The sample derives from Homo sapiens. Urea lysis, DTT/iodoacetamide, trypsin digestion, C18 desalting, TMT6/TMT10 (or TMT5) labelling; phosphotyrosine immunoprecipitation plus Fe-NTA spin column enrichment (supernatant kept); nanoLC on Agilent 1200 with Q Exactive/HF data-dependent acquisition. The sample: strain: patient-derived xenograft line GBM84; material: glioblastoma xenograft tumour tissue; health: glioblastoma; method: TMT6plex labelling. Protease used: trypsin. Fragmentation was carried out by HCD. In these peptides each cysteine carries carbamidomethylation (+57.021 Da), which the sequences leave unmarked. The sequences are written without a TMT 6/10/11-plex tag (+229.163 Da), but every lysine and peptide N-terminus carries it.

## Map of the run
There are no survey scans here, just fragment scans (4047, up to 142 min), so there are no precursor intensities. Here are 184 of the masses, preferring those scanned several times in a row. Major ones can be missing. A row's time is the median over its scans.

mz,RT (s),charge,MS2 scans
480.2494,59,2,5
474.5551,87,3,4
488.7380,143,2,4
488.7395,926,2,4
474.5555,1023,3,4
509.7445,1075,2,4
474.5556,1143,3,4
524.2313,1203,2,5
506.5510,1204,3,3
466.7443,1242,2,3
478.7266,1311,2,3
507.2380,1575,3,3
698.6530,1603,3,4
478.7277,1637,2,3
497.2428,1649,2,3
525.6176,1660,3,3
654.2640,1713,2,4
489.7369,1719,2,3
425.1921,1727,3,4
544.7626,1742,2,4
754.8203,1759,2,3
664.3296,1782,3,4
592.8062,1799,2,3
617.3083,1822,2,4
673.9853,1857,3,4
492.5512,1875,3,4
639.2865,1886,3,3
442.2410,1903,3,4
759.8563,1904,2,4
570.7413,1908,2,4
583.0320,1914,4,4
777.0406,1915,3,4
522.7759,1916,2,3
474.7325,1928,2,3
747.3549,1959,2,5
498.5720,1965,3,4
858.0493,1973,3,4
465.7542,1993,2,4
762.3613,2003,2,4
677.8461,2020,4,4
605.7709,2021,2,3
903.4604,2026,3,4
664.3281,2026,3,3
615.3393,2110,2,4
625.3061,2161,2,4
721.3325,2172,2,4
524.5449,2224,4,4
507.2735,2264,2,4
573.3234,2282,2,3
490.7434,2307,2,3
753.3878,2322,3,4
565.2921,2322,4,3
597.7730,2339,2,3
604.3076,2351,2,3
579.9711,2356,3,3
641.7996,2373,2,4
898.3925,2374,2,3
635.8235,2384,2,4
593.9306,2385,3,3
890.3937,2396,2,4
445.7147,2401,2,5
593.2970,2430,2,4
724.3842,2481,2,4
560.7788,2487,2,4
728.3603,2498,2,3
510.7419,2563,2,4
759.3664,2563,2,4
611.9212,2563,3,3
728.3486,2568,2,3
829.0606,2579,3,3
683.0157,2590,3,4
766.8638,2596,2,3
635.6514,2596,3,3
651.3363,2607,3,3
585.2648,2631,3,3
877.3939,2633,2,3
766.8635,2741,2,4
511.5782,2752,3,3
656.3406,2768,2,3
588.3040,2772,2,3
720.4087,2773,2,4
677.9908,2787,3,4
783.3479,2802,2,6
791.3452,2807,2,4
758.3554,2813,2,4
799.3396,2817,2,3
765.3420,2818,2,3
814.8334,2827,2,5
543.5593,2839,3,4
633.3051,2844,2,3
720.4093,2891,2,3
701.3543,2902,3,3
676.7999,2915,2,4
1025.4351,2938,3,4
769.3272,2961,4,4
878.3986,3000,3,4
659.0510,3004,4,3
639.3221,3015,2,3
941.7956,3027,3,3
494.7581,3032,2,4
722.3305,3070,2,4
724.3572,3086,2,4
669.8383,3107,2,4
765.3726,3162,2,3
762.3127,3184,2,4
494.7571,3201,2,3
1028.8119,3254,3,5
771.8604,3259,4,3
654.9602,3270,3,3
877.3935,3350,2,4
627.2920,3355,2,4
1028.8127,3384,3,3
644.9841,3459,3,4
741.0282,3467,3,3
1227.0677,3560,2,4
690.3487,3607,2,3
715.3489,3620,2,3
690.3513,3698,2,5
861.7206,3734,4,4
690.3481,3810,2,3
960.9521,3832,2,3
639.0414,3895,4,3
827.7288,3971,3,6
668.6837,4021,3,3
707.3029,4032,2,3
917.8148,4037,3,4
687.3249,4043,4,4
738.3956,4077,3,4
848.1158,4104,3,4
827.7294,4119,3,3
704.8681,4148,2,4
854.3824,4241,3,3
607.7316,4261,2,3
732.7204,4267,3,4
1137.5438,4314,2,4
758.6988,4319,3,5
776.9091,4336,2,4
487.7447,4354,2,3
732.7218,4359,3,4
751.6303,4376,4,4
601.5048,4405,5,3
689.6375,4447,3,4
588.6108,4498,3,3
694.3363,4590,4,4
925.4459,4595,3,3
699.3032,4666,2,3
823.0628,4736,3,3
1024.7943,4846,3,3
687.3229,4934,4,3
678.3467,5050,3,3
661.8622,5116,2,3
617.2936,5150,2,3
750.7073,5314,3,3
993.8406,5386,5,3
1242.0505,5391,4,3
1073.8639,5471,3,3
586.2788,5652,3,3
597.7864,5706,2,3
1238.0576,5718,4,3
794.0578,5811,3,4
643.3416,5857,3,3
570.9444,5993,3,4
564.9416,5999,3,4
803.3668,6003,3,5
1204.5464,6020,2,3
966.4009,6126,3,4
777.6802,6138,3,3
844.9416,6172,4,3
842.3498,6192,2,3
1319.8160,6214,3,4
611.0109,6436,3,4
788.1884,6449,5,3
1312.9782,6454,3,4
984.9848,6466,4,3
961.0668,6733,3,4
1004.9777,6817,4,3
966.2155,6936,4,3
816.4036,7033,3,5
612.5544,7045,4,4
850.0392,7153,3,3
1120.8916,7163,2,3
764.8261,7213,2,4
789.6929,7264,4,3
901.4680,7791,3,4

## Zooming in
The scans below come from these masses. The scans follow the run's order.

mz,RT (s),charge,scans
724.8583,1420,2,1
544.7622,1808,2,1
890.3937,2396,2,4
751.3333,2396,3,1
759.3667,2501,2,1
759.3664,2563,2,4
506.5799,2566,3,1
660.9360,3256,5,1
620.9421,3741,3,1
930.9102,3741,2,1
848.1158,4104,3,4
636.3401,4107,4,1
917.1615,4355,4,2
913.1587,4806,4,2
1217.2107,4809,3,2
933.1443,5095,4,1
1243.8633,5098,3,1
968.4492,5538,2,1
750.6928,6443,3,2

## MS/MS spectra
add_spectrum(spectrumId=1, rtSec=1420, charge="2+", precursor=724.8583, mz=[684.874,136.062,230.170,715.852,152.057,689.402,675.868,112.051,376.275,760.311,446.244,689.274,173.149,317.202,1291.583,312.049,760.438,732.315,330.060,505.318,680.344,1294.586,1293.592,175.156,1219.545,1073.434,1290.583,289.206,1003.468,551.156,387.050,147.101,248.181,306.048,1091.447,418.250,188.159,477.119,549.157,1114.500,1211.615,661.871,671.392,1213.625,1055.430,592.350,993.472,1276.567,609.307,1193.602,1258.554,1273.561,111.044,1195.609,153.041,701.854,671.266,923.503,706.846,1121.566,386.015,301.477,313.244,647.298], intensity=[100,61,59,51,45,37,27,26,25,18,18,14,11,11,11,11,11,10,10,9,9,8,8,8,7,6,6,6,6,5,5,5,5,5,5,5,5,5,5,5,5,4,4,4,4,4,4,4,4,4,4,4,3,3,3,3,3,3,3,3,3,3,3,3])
Possible peptides:
  SEY[Phospho]APSEK, confident, 99%
Ions assigned: 230.170 is whole tag | 289.206 is a1 | 317.202 is b1 | 376.275 is y1 | 418.250 is a2 | 446.244 is b2 | 505.318 is y2 | 592.350 is y3 | 671.266 is b3-H2O | 671.392 is y4-H2O | 675.868 is prec-H3PO4(2+) | 689.274 is b3 | 689.402 is y4 | 715.852 is prec-H2O(2+) | 732.315 is a4 | 760.311 is b4 | 760.438 is y5 | 1003.468 is y6 | 1055.430 is b7-H2O | 1073.434 is b7 | 1114.500 is y7-H2O

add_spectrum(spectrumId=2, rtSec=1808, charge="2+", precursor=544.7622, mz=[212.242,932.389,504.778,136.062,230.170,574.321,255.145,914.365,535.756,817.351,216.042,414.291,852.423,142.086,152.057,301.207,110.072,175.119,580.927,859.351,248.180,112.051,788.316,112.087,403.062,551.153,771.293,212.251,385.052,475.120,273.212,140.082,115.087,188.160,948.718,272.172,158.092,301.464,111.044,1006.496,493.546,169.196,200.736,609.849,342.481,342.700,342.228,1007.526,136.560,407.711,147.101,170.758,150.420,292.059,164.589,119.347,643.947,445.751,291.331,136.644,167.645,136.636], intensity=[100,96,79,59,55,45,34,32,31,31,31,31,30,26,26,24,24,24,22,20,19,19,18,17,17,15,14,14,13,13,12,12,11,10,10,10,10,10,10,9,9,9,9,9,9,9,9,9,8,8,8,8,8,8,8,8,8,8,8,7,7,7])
Possible peptides: no reliable match

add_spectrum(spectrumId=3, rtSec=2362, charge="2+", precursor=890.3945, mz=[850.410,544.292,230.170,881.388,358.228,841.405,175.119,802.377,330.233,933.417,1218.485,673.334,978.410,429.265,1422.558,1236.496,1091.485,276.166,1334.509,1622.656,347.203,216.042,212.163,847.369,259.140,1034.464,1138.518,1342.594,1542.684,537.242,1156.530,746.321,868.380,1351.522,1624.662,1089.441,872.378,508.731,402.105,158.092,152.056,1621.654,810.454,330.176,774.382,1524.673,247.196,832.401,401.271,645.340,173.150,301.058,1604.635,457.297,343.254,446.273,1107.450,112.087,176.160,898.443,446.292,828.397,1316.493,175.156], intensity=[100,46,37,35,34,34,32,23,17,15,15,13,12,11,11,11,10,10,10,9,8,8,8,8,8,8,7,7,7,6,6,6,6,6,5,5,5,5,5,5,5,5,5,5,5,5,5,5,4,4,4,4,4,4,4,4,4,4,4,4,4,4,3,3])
Possible peptides:
  QADEEMTGY[Phospho]VATR, confident, 99%
Ions assigned: 112.087 is imm. R-NH3 | 158.092 is y1-NH3 | 175.119 is y1 | 216.042 is imm. Y(ph) | 230.170 is whole tag | 259.140 is y2-NH3 | 276.166 is y2 | 301.058 is internal-GY[Phospho] | 330.176 is y3-NH3 | 330.233 is a1 | 347.203 is y3 | 358.228 is b1 | 401.271 is a2 | 402.105 is internal-TGY[Phospho] | 429.265 is b2 | 446.273 is y4 | 544.292 is b3 | 645.340 is a4 | 673.334 is b4 | 746.321 is y6 | 774.382 is a5 | 802.377 is b5 | 841.405 is prec-H3PO4(2+) | 847.369 is y7 | 881.388 is prec-H2O(2+) | 933.417 is b6 | 978.410 is y8 | 1034.464 is b7 | 1089.441 is y9-H2O | 1091.485 is b8 | 1107.450 is y9 | 1218.485 is y10-H2O | 1236.496 is y10 | 1316.493 is b9-H2O | 1334.509 is b9 | 1351.522 is y11 | 1422.558 is y12

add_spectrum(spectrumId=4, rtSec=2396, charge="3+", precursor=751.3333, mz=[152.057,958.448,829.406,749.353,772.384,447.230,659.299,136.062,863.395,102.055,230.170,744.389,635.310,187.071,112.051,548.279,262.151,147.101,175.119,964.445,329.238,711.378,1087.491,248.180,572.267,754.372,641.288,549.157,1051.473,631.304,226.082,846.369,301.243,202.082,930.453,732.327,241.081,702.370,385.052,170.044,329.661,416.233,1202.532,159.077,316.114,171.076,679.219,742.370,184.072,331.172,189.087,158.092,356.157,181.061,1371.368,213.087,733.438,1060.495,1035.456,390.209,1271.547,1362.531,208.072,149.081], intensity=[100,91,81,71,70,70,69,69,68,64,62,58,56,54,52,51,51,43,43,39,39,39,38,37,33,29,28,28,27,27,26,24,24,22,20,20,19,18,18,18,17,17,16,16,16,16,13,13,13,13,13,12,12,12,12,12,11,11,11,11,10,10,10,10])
Possible peptides:
  VY[Phospho]SLGEENSTNNSTGQSR, probable, 90%
Ions assigned: 102.055 is imm. E | 158.092 is y1-NH3 | 159.077 is internal-TG | 171.076 is internal-ST-H2O | 175.119 is y1 | 184.072 is internal-NS-H2O | 187.071 is internal-GE | 189.087 is internal-ST | 202.082 is internal-NS | 230.170 is whole tag | 262.151 is y2 | 301.243 is a1 | 316.114 is internal-GEE | 329.238 is b1 | 390.209 is y3 | 447.230 is y4 | 548.279 is y5 | 572.267 is b2 | 631.304 is a3 | 635.310 is y6 | 641.288 is b3-H2O | 659.299 is b3 | 732.327 is y7-NH3 | 744.389 is a4 | 749.353 is y7 | 754.372 is b4-H2O | 772.384 is b4 | 829.406 is b5 | 846.369 is y8-NH3 | 863.395 is y8 | 930.453 is a6 | 958.448 is b6 | 964.445 is y9 | 1051.473 is y10 | 1087.491 is b7 | 1271.547 is b9-NH3

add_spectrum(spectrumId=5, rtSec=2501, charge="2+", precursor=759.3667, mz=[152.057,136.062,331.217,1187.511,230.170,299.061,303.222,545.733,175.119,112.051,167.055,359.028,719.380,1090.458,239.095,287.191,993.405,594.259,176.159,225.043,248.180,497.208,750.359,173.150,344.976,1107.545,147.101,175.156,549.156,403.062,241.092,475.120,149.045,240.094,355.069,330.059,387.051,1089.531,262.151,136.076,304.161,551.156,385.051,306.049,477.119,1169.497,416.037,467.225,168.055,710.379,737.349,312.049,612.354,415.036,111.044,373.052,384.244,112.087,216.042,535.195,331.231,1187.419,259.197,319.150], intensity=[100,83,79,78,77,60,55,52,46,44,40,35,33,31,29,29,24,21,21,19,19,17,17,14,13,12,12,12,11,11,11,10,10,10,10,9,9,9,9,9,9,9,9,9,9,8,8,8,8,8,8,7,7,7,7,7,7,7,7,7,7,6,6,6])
Possible peptides:
  TPPPY[Phospho]SVYER, probable, 95%
Ions assigned: 112.087 is imm. R-NH3 | 136.076 is imm. Y | 175.119 is y1 | 216.042 is imm. Y(ph) | 230.170 is whole tag | 303.222 is a1 | 304.161 is y2 | 331.217 is b1 | 467.225 is y3 | 497.208 is y7(2+) | 535.195 is internal-PPPY[Phospho] | 545.733 is y8(2+) | 594.259 is y9(2+) | 710.379 is prec-H3PO4(2+) | 750.359 is prec-H2O(2+) | 993.405 is y7 | 1090.458 is y8 | 1169.497 is y9-H2O | 1187.511 is y9

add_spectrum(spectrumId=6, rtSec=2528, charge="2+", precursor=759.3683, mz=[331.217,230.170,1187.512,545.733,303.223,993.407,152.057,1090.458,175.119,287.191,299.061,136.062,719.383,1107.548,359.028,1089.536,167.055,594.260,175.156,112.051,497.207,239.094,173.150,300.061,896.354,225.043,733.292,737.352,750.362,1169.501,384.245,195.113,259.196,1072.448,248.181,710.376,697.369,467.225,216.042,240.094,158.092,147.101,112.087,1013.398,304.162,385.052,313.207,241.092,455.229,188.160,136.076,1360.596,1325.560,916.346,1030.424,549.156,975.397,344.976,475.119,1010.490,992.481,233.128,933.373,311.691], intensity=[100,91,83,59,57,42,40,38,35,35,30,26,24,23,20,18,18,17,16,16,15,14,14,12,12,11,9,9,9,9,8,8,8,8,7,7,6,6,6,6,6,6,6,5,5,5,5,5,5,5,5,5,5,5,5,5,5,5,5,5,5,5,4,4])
The same precursor as scan 5 and at about the same time. Shared peaks include that scan's y2, y3, y7, y7(2+), y8, y8(2+), y9 and y9(2+).
Possible peptides:
  TPPPY[Phospho]SVYER, possible, 60%
  TPPPYSVY[Phospho]ER, unlikely, 35%
These differ only in where the modification sits.
Ions assigned (top candidate): 112.087 is imm. R-NH3 | 136.076 is imm. Y | 158.092 is y1-NH3 | 175.119 is y1 | 195.113 is internal-PP | 216.042 is imm. Y(ph) | 230.170 is whole tag | 303.223 is a1 | 304.162 is y2 | 331.217 is b1 | 467.225 is y3 | 497.207 is y7(2+) | 545.733 is y8(2+) | 594.260 is y9(2+) | 710.376 is prec-H3PO4(2+) | 750.362 is prec-H2O(2+) | 896.354 is y6 | 975.397 is y7-H2O | 993.407 is y7 | 1072.448 is y8-H2O | 1090.458 is y8 | 1169.501 is y9-H2O | 1187.512 is y9

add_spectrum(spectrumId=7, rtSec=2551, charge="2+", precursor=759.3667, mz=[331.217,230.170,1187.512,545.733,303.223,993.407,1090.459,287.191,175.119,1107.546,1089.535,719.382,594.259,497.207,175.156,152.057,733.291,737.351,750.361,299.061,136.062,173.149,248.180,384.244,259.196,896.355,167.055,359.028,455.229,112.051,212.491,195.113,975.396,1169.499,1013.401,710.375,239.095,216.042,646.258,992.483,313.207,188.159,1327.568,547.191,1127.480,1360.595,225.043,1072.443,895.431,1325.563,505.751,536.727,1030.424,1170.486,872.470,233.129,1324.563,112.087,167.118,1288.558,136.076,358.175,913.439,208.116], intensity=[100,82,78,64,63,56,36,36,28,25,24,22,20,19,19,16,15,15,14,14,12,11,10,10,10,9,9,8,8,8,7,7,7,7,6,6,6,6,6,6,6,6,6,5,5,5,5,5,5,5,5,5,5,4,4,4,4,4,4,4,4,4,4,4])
The same precursor as scan 5. A modification may sit on another residue here, which would move the fragments between the two sites. Shared peaks include that scan's b1, y1, y7, y7(2+), y8, y8(2+), y9 and y9(2+).
Possible peptides:
  TPPPYSVY[Phospho]ER, confident, 99%
Ions assigned: 112.087 is imm. R-NH3 | 136.076 is imm. Y | 167.118 is internal-PP-CO | 175.119 is y1 | 195.113 is internal-PP | 216.042 is imm. Y(ph) | 230.170 is whole tag | 303.223 is a1 | 331.217 is b1 | 358.175 is internal-PPY | 455.229 is internal-PPPY | 497.207 is y7(2+) | 536.727 is y8-H2O(2+) | 545.733 is y8(2+) | 547.191 is y3 | 594.259 is y9(2+) | 646.258 is y4 | 710.375 is prec-H3PO4(2+) | 733.291 is y5 | 750.361 is prec-H2O(2+) | 872.470 is b6 | 896.355 is y6 | 975.396 is y7-H2O | 993.407 is y7 | 1072.443 is y8-H2O | 1090.459 is y8 | 1169.499 is y9-H2O | 1170.486 is y9-NH3 | 1187.512 is y9

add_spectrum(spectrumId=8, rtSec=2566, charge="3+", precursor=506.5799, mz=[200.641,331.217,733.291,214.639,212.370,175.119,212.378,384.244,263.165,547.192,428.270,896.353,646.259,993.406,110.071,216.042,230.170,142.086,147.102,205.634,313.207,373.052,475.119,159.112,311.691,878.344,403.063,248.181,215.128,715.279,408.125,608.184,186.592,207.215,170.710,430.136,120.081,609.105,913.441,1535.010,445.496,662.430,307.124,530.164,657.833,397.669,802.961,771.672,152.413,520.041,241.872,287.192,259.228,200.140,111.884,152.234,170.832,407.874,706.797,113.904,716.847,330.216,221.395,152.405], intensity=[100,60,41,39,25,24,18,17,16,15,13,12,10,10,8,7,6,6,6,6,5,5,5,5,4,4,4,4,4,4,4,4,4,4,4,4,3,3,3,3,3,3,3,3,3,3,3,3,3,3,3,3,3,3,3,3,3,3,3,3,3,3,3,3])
The same neutral mass as scan 5, in a different charge state. A modification may sit on another residue here, which would move the fragments between the two sites. Recurring here: scan 5's b1, y1 and y7.
Possible peptides:
  TPPPYSVY[Phospho]ER, confident, 99%
Ions assigned: 175.119 is y1 | 216.042 is imm. Y(ph) | 230.170 is whole tag | 331.217 is b1 | 428.270 is b2 | 430.136 is internal-SVY[Phospho] | 530.164 is y3-NH3 | 547.192 is y3 | 646.259 is y4 | 715.279 is y5-H2O | 733.291 is y5 | 878.344 is y6-H2O | 896.353 is y6 | 993.406 is y7

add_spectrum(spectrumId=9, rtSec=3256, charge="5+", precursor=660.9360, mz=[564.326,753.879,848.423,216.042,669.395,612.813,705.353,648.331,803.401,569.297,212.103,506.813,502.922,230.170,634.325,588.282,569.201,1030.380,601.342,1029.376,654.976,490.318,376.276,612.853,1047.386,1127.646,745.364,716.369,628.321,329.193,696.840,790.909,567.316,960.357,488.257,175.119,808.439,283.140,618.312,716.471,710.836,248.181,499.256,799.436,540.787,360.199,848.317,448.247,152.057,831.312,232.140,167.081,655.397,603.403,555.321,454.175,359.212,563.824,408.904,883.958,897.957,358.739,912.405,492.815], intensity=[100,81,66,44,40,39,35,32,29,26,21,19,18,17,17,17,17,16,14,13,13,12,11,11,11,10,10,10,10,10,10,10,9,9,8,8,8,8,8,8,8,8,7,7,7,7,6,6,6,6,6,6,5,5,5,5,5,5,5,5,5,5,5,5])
Possible peptides:
  EKPAQDPLY[Phospho]DVPNASGGQAGGPQRPGR, confident, 99%
Ions assigned: 175.119 is y1 | 212.103 is internal-PN | 216.042 is imm. Y(ph) | 230.170 is whole tag | 232.140 is y2 | 283.140 is internal-PNA | 329.193 is y3 | 358.739 is b2(2+) | 359.212 is b1 | 448.247 is y9(2+) | 454.175 is internal-PLY[Phospho] | 502.922 is y16(3+) | 506.813 is b5(2+) | 540.787 is y11(2+) | 555.321 is b6-H2O(2+) | 564.326 is b6(2+) | 569.201 is internal-DPLY[Phospho] | 569.297 is y12(2+) | 612.813 is y13(2+) | 612.853 is b7(2+) | 648.331 is y14(2+) | 669.395 is b8(2+) | 696.840 is y15-NH3(2+) | 705.353 is y15(2+) | 716.471 is b2 | 745.364 is y16-NH3(2+) | 753.879 is y16(2+) | 790.909 is b9(2+) | 848.423 is b10(2+) | 897.957 is b11(2+) | 1127.646 is b6

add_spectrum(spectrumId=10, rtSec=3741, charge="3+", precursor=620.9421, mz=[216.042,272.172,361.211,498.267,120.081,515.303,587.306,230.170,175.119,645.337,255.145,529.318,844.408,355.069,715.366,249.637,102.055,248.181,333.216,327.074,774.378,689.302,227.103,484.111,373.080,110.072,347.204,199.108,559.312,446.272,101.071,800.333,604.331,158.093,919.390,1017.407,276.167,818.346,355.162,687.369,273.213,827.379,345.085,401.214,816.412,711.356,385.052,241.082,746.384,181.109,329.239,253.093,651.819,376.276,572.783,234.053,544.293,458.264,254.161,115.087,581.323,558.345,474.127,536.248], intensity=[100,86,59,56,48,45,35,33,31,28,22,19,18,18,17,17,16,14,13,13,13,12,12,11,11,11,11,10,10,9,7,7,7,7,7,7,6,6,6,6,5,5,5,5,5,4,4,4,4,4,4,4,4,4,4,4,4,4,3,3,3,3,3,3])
Possible peptides:
  MPEQEY[Phospho]EFPEPR, confident, 99%
Ions assigned: 101.071 is imm. Q | 102.055 is imm. E | 120.081 is imm. F | 158.093 is y1-NH3 | 175.119 is y1 | 199.108 is internal-PE-CO | 216.042 is imm. Y(ph) | 227.103 is internal-PE | 230.170 is whole tag | 249.637 is y4(2+) | 254.161 is y2-H2O | 255.145 is y2-NH3 | 272.172 is y2 | 333.216 is a1 | 345.085 is internal-EY[Phospho]-CO | 355.069 is internal-EY[Phospho]-H2O | 355.162 is internal-PEQ | 361.211 is b1 | 373.080 is internal-EY[Phospho] | 401.214 is y3 | 458.264 is b2 | 498.267 is y4 | 559.312 is a3 | 587.306 is b3 | 645.337 is y5 | 687.369 is a4 | 715.366 is b4 | 774.378 is y6 | 816.412 is a5 | 827.379 is b5-NH3 | 844.408 is b5 | 1017.407 is y7

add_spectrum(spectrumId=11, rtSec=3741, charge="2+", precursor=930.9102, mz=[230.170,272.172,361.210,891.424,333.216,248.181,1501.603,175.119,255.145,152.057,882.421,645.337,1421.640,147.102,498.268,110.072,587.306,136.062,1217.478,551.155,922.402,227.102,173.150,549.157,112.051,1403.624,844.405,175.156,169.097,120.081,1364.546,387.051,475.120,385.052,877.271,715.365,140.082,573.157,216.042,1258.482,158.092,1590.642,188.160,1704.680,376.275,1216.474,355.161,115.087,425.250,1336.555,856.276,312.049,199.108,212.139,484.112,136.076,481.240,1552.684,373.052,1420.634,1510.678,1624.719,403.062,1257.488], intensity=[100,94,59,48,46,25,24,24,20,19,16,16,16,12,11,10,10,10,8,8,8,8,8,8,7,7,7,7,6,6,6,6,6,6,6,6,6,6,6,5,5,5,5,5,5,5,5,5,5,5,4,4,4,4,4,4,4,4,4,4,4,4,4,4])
The same neutral mass as scan 10, at another charge and at about the same time. Recurring here: that scan's b1, b3, b4, b5, y1, y2, y4 and y5.
Possible peptides:
  MPEQEY[Phospho]EFPEPR, confident, 99%
Ions assigned: 120.081 is imm. F | 136.076 is imm. Y | 158.092 is y1-NH3 | 175.119 is y1 | 199.108 is internal-PE-CO | 216.042 is imm. Y(ph) | 227.102 is internal-PE | 230.170 is whole tag | 255.145 is y2-NH3 | 272.172 is y2 | 333.216 is a1 | 355.161 is internal-PEQ | 361.210 is b1 | 481.240 is y4-NH3 | 498.268 is y4 | 587.306 is b3 | 645.337 is y5 | 715.365 is b4 | 844.405 is b5 | 856.276 is internal-PEQEY[Phospho]E | 922.402 is prec-NH3(2+) | 1216.474 is b7 | 1257.488 is y9-NH3 | 1258.482 is y9-NH3+i

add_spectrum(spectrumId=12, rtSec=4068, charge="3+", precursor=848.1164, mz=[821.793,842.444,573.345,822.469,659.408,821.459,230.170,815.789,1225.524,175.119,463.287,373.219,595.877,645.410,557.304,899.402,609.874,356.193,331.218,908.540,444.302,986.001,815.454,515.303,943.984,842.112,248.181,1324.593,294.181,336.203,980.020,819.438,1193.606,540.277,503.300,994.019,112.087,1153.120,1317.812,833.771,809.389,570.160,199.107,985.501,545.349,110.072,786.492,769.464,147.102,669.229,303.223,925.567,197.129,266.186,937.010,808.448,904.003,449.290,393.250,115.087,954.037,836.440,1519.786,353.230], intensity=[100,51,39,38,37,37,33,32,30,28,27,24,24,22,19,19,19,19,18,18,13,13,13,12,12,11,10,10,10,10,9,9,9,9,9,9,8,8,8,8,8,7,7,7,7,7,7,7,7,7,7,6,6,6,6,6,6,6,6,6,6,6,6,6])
Possible peptides:
  TLEPVRPPVVPNDY[Phospho]VPSPTR, confident, 99%
Ions assigned: 112.087 is imm. R-NH3 | 175.119 is y1 | 197.129 is internal-PV | 199.107 is internal-PT | 230.170 is whole tag | 294.181 is internal-PPV | 303.223 is a1 | 331.218 is b1 | 353.230 is internal-PVR | 356.193 is y3-NH3 | 373.219 is y3 | 393.250 is internal-PPVV | 444.302 is b2 | 463.287 is b6(2+) | 503.300 is b7-NH3(2+) | 540.277 is y5-NH3 | 545.349 is a3 | 557.304 is y5 | 570.160 is internal-PNDY[Phospho] | 573.345 is b3 | 609.874 is b9(2+) | 659.408 is b10(2+) | 669.229 is internal-PNDY[Phospho]V | 769.464 is b5 | 809.389 is y14(2+) | 815.454 is prec-H3PO4(3+) | 815.789 is prec-H3PO4(3+)+i | 822.469 is b13(2+) | 842.112 is prec-H2O(3+) | 842.444 is prec-NH3(3+) | 899.402 is y7 | 908.540 is b6-NH3 | 925.567 is b6 | 943.984 is b14(2+) | 985.501 is y17(2+) | 986.001 is y17(2+)+i | 1225.524 is y10 | 1317.812 is b10 | 1324.593 is y11

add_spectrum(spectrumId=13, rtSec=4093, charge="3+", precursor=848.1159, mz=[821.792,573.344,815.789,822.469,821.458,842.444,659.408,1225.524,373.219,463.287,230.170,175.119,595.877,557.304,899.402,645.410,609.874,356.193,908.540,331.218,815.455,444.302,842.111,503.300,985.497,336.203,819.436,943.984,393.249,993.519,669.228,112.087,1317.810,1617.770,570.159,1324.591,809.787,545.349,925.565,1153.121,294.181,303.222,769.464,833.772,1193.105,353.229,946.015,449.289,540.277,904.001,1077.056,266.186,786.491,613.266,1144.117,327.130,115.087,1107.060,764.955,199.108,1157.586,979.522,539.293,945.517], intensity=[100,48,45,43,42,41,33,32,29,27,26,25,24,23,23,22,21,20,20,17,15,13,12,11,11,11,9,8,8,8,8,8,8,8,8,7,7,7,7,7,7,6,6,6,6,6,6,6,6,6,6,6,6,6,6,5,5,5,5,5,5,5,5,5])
Same precursor as scan 12 and at about the same time. Shared peaks include scan 12's b14(2+), y1, y3, y5, y7, y10, y11 and y17(2+).
Possible peptides:
  TLEPVRPPVVPNDY[Phospho]VPSPTR, confident, 99%
Ions assigned: 112.087 is imm. R-NH3 | 175.119 is y1 | 199.108 is internal-PT | 230.170 is whole tag | 294.181 is internal-PPV | 303.222 is a1 | 327.130 is internal-PND | 331.218 is b1 | 353.229 is internal-PVR | 356.193 is y3-NH3 | 373.219 is y3 | 393.249 is internal-PPVV | 444.302 is b2 | 463.287 is b6(2+) | 503.300 is b7-NH3(2+) | 539.293 is y5-H2O | 540.277 is y5-NH3 | 545.349 is a3 | 557.304 is y5 | 570.159 is internal-PNDY[Phospho] | 573.344 is b3 | 609.874 is b9(2+) | 613.266 is y10(2+) | 659.408 is b10(2+) | 669.228 is internal-PNDY[Phospho]V | 764.955 is b12(2+) | 769.464 is b5 | 815.455 is prec-H3PO4(3+) | 822.469 is b13(2+) | 842.111 is prec-H2O(3+) | 842.444 is prec-NH3(3+) | 899.402 is y7 | 908.540 is b6-NH3 | 925.565 is b6 | 943.984 is b14(2+) | 985.497 is y17(2+) | 993.519 is b15(2+) | 1077.056 is b17-NH3(2+) | 1225.524 is y10 | 1317.810 is b10 | 1324.591 is y11 | 1617.770 is y14

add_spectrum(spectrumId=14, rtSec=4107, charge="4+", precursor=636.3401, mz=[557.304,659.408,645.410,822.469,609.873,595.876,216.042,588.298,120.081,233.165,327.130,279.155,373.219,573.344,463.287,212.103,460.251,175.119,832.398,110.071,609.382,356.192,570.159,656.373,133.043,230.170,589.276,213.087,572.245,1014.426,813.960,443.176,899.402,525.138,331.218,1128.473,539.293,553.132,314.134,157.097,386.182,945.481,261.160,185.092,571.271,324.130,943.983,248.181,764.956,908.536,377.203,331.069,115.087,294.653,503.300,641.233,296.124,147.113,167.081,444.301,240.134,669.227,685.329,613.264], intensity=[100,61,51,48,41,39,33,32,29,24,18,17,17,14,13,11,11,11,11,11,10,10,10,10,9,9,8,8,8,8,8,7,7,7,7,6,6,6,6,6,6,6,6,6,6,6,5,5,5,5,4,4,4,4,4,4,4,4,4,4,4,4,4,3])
The same neutral mass as scan 12, at another charge. Recurring here: that scan's b9(2+), b10(2+), b13(2+), b14(2+), y1, y3, y5 and y7.
Possible peptides:
  TLEPVRPPVVPNDY[Phospho]VPSPTR, confident, 99%
Ions assigned: 157.097 is internal-PS-CO | 167.081 is internal-PS-H2O | 175.119 is y1 | 185.092 is internal-PS | 212.103 is internal-PN | 216.042 is imm. Y(ph) | 230.170 is whole tag | 279.155 is y5(2+) | 327.130 is internal-PND | 331.218 is b1 | 356.192 is y3-NH3 | 373.219 is y3 | 444.301 is b2 | 460.251 is y4 | 463.287 is b6(2+) | 503.300 is b7-NH3(2+) | 539.293 is y5-H2O | 557.304 is y5 | 570.159 is internal-PNDY[Phospho] | 573.344 is b3 | 609.873 is b9(2+) | 613.264 is y10(2+) | 656.373 is y6 | 659.408 is b10(2+) | 669.227 is internal-PNDY[Phospho]V | 764.956 is b12(2+) | 813.960 is b13-NH3(2+) | 822.469 is b13(2+) | 899.402 is y7 | 908.536 is b6-NH3 | 943.983 is b14(2+) | 1014.426 is y8 | 1128.473 is y9

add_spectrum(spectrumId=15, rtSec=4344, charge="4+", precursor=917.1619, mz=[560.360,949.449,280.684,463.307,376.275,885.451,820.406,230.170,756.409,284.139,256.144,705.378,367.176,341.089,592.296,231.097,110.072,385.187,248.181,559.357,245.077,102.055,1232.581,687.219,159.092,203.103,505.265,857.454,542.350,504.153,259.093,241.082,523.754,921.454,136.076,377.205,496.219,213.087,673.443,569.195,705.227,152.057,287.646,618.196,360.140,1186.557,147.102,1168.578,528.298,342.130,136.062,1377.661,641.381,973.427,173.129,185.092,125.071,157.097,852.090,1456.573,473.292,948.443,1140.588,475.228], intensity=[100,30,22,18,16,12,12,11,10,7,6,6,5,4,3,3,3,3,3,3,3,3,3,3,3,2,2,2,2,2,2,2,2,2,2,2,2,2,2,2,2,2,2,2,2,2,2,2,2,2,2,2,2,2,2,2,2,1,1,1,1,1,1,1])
Possible peptides:
  M[Oxidation]QSLDEPWTEEEGDGSDHPYY[Phospho]NSIPSK, possible, 55%
  M[Oxidation]QSLDEPWTEEEGDGSDHPY[Phospho]YNSIPSK, possible, 40%
These differ only in where the modification sits.
Ions assigned (top candidate): 102.055 is imm. E | 110.072 is imm. H | 136.076 is imm. Y | 157.097 is internal-PS-CO | 159.092 is imm. W | 185.092 is internal-PS | 203.103 is internal-TE-CO | 213.087 is internal-TE-H2O | 230.170 is whole tag | 231.097 is internal-TE | 241.082 is internal-EE-H2O | 245.077 is internal-DE | 256.144 is internal-PW-CO | 259.093 is internal-EE | 280.684 is y3(2+) | 284.139 is internal-PW | 342.130 is internal-DEP | 360.140 is internal-TEE | 367.176 is internal-PWT-H2O | 376.275 is y1 | 377.205 is b1 | 385.187 is internal-PWT | 463.307 is y2 | 504.153 is internal-PYY[Phospho] | 505.265 is b2 | 528.298 is b3-CH4SO | 542.350 is y3-H2O | 560.360 is y3 | 592.296 is b3 | 618.196 is internal-PYY[Phospho]N | 641.381 is b4-CH4SO | 673.443 is y4 | 705.227 is internal-PYY[Phospho]NS | 705.378 is b4 | 756.409 is b5-CH4SO | 820.406 is b5 | 885.451 is b6-CH4SO | 921.454 is a6 | 949.449 is b6 | 973.427 is y15(2+) | 1168.578 is b8-CH4SO | 1232.581 is b8 | 1377.661 is y9

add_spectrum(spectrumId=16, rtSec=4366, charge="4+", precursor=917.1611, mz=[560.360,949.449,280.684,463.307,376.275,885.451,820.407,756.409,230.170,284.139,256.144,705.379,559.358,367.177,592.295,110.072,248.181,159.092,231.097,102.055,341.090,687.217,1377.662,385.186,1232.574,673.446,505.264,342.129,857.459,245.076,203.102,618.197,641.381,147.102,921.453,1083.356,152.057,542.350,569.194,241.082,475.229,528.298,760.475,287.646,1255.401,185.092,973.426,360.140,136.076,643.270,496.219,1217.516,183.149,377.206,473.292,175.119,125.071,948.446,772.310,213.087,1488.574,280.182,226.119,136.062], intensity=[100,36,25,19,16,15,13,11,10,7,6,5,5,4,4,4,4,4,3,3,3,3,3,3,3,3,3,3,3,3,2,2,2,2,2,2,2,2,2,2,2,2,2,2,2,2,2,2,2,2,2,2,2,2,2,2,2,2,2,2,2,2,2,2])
Possible peptides:
  M[Oxidation]QSLDEPWTEEEGDGSDHPY[Phospho]YNSIPSK, possible, 50%
  M[Oxidation]QSLDEPWTEEEGDGSDHPYY[Phospho]NSIPSK, possible, 50%
These differ only in where the modification sits.
Ions assigned (top candidate): 102.055 is imm. E | 110.072 is imm. H | 136.076 is imm. Y | 159.092 is imm. W | 185.092 is internal-PS | 203.102 is internal-TE-CO | 213.087 is internal-TE-H2O | 230.170 is whole tag | 231.097 is internal-TE | 245.076 is internal-DE | 256.144 is internal-PW-CO | 280.684 is y3(2+) | 284.139 is internal-PW | 341.090 is internal-PY[Phospho] | 342.129 is internal-DEP | 360.140 is internal-TEE | 367.177 is internal-PWT-H2O | 376.275 is y1 | 377.206 is b1 | 385.186 is internal-PWT | 463.307 is y2 | 505.264 is b2 | 528.298 is b3-CH4SO | 542.350 is y3-H2O | 560.360 is y3 | 592.295 is b3 | 618.197 is internal-PY[Phospho]YN | 641.381 is b4-CH4SO | 643.270 is internal-PWTEE | 673.446 is y4 | 705.379 is b4 | 756.409 is b5-CH4SO | 760.475 is y5 | 772.310 is internal-PWTEEE | 820.407 is b5 | 885.451 is b6-CH4SO | 921.453 is a6 | 949.449 is b6 | 973.426 is y15(2+) | 1217.516 is y19(2+) | 1232.574 is b8 | 1377.662 is y9 | 1488.574 is b23-NH3(2+)

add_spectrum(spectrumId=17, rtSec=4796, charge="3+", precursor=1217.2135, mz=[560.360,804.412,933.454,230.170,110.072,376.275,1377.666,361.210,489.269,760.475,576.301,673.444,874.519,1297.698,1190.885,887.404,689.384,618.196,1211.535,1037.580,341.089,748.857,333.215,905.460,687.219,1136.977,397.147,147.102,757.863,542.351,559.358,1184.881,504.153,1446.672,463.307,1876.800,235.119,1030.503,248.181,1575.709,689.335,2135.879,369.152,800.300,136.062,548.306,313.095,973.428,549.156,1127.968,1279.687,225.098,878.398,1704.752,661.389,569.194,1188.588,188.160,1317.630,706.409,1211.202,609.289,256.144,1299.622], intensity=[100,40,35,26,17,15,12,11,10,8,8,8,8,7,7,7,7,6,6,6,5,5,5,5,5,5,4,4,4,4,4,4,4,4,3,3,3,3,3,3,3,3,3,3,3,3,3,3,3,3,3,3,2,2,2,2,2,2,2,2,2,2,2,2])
Possible peptides:
  MQSLDEPWTEEEGDGSDHPY[Phospho]YNSIPSK, confident, 98%
Ions assigned: 110.072 is imm. H | 230.170 is whole tag | 235.119 is internal-HP | 313.095 is internal-PY[Phospho]-CO | 333.215 is a1 | 341.089 is internal-PY[Phospho] | 361.210 is b1 | 376.275 is y1 | 397.147 is internal-GSDH | 463.307 is y2 | 489.269 is b2 | 504.153 is internal-PY[Phospho]Y | 542.351 is y3-H2O | 548.306 is a3 | 560.360 is y3 | 576.301 is b3 | 618.196 is internal-PY[Phospho]YN | 661.389 is a4 | 673.444 is y4 | 689.335 is y9(2+) | 689.384 is b4 | 748.857 is y10-H2O(2+) | 757.863 is y10(2+) | 760.475 is y5 | 804.412 is b5 | 874.519 is y6 | 878.398 is y13-H2O(2+) | 887.404 is y13(2+) | 905.460 is a6 | 933.454 is b6 | 973.428 is y15(2+) | 1030.503 is b7 | 1037.580 is y7 | 1127.968 is b18-H2O(2+) | 1136.977 is b18(2+) | 1211.202 is prec-H2O(3+) | 1211.535 is prec-NH3(3+) | 1299.622 is b9-H2O | 1317.630 is b9 | 1377.666 is y9 | 1446.672 is b10 | 1575.709 is b11 | 1704.752 is b12 | 1876.800 is b14 | 2135.879 is b17

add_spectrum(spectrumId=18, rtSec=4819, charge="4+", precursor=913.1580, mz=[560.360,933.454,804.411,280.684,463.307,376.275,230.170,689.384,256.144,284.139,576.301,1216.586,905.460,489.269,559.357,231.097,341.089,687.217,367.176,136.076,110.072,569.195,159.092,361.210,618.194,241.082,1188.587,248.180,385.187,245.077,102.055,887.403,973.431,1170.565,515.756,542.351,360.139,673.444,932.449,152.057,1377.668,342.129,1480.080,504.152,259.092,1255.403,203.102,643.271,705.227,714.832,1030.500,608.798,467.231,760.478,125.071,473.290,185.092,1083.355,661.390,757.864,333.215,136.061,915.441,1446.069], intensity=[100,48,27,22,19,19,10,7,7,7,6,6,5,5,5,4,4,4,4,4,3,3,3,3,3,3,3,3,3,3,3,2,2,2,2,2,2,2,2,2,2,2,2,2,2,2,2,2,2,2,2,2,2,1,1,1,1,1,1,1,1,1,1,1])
Same neutral mass as scan 17, at another charge and at about the same time. Recurring here: that scan's y2, y3, y4, y5, y9, y10(2+), y13(2+) and y15(2+).
Possible peptides:
  MQSLDEPWTEEEGDGSDHPY[Phospho]YNSIPSK, possible, 50%
  MQSLDEPWTEEEGDGSDHPYY[Phospho]NSIPSK, possible, 50%
These differ only in where the modification sits.
Ions assigned (top candidate): 102.055 is imm. E | 110.072 is imm. H | 136.076 is imm. Y | 159.092 is imm. W | 185.092 is internal-PS | 203.102 is internal-TE-CO | 230.170 is whole tag | 231.097 is internal-TE | 241.082 is internal-EE-H2O | 245.077 is internal-DE | 256.144 is internal-PW-CO | 259.092 is internal-EE | 280.684 is y3(2+) | 284.139 is internal-PW | 333.215 is a1 | 341.089 is internal-PY[Phospho] | 342.129 is internal-DEP | 360.139 is internal-TEE | 361.210 is b1 | 367.176 is internal-PWT-H2O | 376.275 is y1 | 385.187 is internal-PWT | 463.307 is y2 | 489.269 is b2 | 504.152 is internal-PY[Phospho]Y | 542.351 is y3-H2O | 560.360 is y3 | 576.301 is b3 | 618.194 is internal-PY[Phospho]YN | 643.271 is internal-PWTEE | 661.390 is a4 | 673.444 is y4 | 689.384 is b4 | 705.227 is internal-PY[Phospho]YNS | 757.864 is y10(2+) | 760.478 is y5 | 804.411 is b5 | 887.403 is y13(2+) | 905.460 is a6 | 915.441 is b6-H2O | 933.454 is b6 | 973.431 is y15(2+) | 1030.500 is b7 | 1188.587 is a8 | 1216.586 is b8 | 1377.668 is y9 | 1480.080 is b23-H2O(2+)

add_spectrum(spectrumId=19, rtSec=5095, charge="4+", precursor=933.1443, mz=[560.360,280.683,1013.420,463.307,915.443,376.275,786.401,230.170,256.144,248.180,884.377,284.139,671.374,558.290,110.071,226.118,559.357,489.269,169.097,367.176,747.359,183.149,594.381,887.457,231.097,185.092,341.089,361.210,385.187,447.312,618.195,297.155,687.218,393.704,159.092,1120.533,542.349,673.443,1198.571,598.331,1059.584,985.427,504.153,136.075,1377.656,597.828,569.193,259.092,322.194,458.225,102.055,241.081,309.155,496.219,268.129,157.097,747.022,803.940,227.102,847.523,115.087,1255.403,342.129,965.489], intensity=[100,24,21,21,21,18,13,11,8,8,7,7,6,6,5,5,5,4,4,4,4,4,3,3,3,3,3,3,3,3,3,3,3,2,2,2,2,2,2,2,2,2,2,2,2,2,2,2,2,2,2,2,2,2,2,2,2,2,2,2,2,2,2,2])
Relative to scan 17, this peptide measures about 79.93 Da heavier. Recurring here: scan 17's b1, b2, y1, y2, y3, y4 and y9.
Possible peptides:
  MQS[Phospho]LDEPWTEEEGDGSDHPYY[Phospho]NSIPSK, possible, 50%
  MQS[Phospho]LDEPWTEEEGDGSDHPY[Phospho]YNSIPSK, unlikely, 35%
These differ only in where the modification sits.
Ions assigned (top candidate): 102.055 is imm. E | 110.071 is imm. H | 136.075 is imm. Y | 157.097 is internal-PS-CO | 159.092 is imm. W | 185.092 is internal-PS | 227.102 is internal-EP | 230.170 is whole tag | 231.097 is internal-TE | 241.081 is internal-EE-H2O | 256.144 is internal-PW-CO | 259.092 is internal-EE | 280.683 is y3(2+) | 284.139 is internal-PW | 342.129 is internal-DEP | 361.210 is b1 | 367.176 is internal-PWT-H2O | 376.275 is y1 | 385.187 is internal-PWT | 463.307 is y2 | 489.269 is b2 | 504.153 is internal-PYY[Phospho] | 542.349 is y3-H2O | 558.290 is b3-H3PO4 | 560.360 is y3 | 618.195 is internal-PYY[Phospho]N | 671.374 is b4-H3PO4 | 673.443 is y4 | 786.401 is b5-H3PO4 | 884.377 is b5 | 915.443 is b6-H3PO4 | 985.427 is a6 | 1013.420 is b6 | 1198.571 is b8-H3PO4 | 1377.656 is y9

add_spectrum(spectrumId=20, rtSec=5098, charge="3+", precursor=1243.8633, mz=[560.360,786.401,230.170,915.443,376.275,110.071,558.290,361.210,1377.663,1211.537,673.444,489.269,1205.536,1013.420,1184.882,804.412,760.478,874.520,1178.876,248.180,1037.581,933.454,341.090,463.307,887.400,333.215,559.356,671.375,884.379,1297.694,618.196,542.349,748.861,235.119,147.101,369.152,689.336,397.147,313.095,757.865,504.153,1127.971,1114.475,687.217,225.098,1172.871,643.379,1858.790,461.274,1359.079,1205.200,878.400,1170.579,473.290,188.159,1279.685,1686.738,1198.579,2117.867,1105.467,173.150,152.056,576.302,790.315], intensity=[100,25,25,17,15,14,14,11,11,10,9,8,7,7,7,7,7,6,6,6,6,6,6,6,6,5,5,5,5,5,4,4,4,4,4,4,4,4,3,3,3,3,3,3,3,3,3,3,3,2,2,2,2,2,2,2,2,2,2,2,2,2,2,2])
Relative to scan 17, the neutral mass is about 79.95 Da heavier. Recurring here: scan 17's y4, y5, y6, y7, y9, y9(2+), y10(2+) and y13(2+). Moved by the same mass: that scan's b5 to 884.379, b6 to 1013.420.
Possible peptides:
  MQS[Phospho]LDEPWTEEEGDGSDHPY[Phospho]YNSIPSK, probable, 95%
Ions assigned: 110.071 is imm. H | 230.170 is whole tag | 235.119 is internal-HP | 313.095 is internal-PY[Phospho]-CO | 333.215 is a1 | 341.090 is internal-PY[Phospho] | 361.210 is b1 | 376.275 is y1 | 397.147 is internal-GSDH | 461.274 is a2 | 463.307 is y2 | 489.269 is b2 | 504.153 is internal-PY[Phospho]Y | 542.349 is y3-H2O | 558.290 is b3-H3PO4 | 560.360 is y3 | 618.196 is internal-PY[Phospho]YN | 671.375 is b4-H3PO4 | 673.444 is y4 | 689.336 is y9(2+) | 748.861 is y10-H2O(2+) | 757.865 is y10(2+) | 760.478 is y5 | 786.401 is b5-H3PO4 | 874.520 is y6 | 878.400 is y13-H2O(2+) | 884.379 is b5 | 887.400 is y13(2+) | 915.443 is b6-H3PO4 | 1013.420 is b6 | 1037.581 is y7 | 1127.971 is b18-H3PO4(2+) | 1198.579 is b8-H3PO4 | 1359.079 is y21(2+) | 1377.663 is y9 | 1686.738 is b12-H3PO4 | 1858.790 is b14-H3PO4 | 2117.867 is b17-H3PO4

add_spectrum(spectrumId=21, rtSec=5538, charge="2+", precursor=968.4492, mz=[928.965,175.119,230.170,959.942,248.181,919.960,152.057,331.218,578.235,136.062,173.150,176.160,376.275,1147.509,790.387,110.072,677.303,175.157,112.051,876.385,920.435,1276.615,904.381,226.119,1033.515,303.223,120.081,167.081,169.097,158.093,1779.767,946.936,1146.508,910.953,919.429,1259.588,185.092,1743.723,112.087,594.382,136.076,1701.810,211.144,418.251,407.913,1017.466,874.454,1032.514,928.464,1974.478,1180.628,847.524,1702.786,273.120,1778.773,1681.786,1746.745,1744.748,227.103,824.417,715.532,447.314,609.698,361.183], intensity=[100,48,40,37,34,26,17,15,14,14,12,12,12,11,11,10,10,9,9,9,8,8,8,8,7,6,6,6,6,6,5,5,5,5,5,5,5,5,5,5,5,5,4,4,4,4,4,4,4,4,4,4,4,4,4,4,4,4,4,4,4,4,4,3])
Possible peptides:
  TSY[Phospho]GWIEIVGCADR, confident, 99%
Ions assigned: 112.087 is imm. R-NH3 | 136.076 is imm. Y | 158.093 is y1-NH3 | 175.119 is y1 | 230.170 is whole tag | 273.120 is y2-NH3 | 303.223 is a1 | 331.218 is b1 | 361.183 is y3 | 418.251 is b2 | 578.235 is y5 | 677.303 is y6 | 790.387 is y7 | 876.385 is a5 | 904.381 is b5 | 919.429 is y8 | 959.942 is prec-NH3(2+) | 1017.466 is b6 | 1032.514 is y9 | 1146.508 is b7 | 1259.588 is b8

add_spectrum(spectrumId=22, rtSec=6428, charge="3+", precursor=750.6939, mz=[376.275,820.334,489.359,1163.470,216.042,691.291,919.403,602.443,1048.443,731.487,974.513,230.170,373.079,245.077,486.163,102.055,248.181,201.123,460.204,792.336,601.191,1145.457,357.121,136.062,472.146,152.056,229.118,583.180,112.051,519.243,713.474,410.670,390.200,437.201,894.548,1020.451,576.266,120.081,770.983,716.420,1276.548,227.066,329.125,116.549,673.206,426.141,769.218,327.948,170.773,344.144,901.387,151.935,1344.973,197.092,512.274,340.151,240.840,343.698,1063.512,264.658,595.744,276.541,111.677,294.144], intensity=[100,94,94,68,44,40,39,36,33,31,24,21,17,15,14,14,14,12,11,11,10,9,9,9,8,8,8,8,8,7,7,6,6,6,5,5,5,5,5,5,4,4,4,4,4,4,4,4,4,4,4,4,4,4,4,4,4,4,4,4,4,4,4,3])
Possible peptides:
  CEGDEVEDLY[Phospho]ELLK, confident, 99%
Ions assigned: 102.055 is imm. E | 201.123 is internal-EV-CO | 216.042 is imm. Y(ph) | 227.066 is internal-DE-H2O | 229.118 is internal-EV | 230.170 is whole tag | 245.077 is internal-DE | 329.125 is internal-LY[Phospho]-CO | 344.144 is internal-DEV | 357.121 is internal-LY[Phospho] | 373.079 is internal-Y[Phospho]E | 376.275 is y1 | 390.200 is b1 | 472.146 is internal-DLY[Phospho] | 486.163 is internal-LY[Phospho]E | 489.359 is y2 | 519.243 is b2 | 576.266 is b3 | 601.191 is internal-EDLY[Phospho] | 602.443 is y3 | 691.291 is b4 | 713.474 is y4-H2O | 731.487 is y4 | 792.336 is a5 | 820.334 is b5 | 901.387 is b6-H2O | 919.403 is b6 | 974.513 is y5 | 1020.451 is a7 | 1048.443 is b7 | 1145.457 is b8-H2O | 1163.470 is b8 | 1276.548 is b9

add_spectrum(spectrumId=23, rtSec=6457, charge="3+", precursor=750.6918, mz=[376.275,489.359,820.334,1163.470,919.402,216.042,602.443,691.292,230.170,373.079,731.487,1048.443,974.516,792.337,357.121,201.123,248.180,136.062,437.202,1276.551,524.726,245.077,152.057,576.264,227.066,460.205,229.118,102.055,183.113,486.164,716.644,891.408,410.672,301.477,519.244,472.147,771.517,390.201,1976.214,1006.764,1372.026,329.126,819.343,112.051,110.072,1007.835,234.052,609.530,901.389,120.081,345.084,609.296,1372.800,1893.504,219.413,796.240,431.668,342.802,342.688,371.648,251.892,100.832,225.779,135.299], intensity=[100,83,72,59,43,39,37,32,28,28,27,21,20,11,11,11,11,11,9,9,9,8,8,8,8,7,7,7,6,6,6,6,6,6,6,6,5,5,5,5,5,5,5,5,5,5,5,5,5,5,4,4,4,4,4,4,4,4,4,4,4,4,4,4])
The same precursor as scan 22 and at about the same time. Recurring here: scan 22's b7, b8, b9, y1, y2, y3, y4 and y5.
Possible peptides:
  CEGDEVEDLY[Phospho]ELLK, confident, 99%
Ions assigned: 102.055 is imm. E | 201.123 is internal-EV-CO | 216.042 is imm. Y(ph) | 227.066 is internal-DE-H2O | 229.118 is internal-EV | 230.170 is whole tag | 245.077 is internal-DE | 329.126 is internal-LY[Phospho]-CO | 345.084 is internal-Y[Phospho]E-CO | 357.121 is internal-LY[Phospho] | 373.079 is internal-Y[Phospho]E | 376.275 is y1 | 390.201 is b1 | 472.147 is internal-DLY[Phospho] | 486.164 is internal-LY[Phospho]E | 489.359 is y2 | 519.244 is b2 | 576.264 is b3 | 602.443 is y3 | 691.292 is b4 | 731.487 is y4 | 792.337 is a5 | 820.334 is b5 | 891.408 is a6 | 901.389 is b6-H2O | 919.402 is b6 | 974.516 is y5 | 1048.443 is b7 | 1163.470 is b8 | 1276.551 is b9

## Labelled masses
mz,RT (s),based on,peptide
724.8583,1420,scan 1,SEY[Phospho]APSEK
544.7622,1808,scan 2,not assigned
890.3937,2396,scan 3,QADEEMTGY[Phospho]VATR
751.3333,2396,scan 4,VY[Phospho]SLGEENSTNNSTGQSR
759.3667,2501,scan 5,TPPPY[Phospho]SVYER
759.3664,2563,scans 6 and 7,TPPPYSVY[Phospho]ER
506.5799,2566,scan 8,TPPPYSVY[Phospho]ER
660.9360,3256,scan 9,EKPAQDPLY[Phospho]DVPNASGGQAGGPQRPGR
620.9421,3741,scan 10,MPEQEY[Phospho]EFPEPR
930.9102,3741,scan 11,MPEQEY[Phospho]EFPEPR
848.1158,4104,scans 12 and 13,TLEPVRPPVVPNDY[Phospho]VPSPTR
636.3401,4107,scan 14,TLEPVRPPVVPNDY[Phospho]VPSPTR
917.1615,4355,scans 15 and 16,M[Oxidation]QSLDEPWTEEEGDGSDHPYY[Phospho]NSIPSK (site uncertain)
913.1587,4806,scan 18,MQSLDEPWTEEEGDGSDHPY[Phospho]YNSIPSK (site uncertain)
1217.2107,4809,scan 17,MQSLDEPWTEEEGDGSDHPY[Phospho]YNSIPSK
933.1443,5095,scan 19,MQS[Phospho]LDEPWTEEEGDGSDHPYY[Phospho]NSIPSK (site uncertain)
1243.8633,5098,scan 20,MQS[Phospho]LDEPWTEEEGDGSDHPY[Phospho]YNSIPSK
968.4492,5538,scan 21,TSY[Phospho]GWIEIVGCADR
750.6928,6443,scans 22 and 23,CEGDEVEDLY[Phospho]ELLK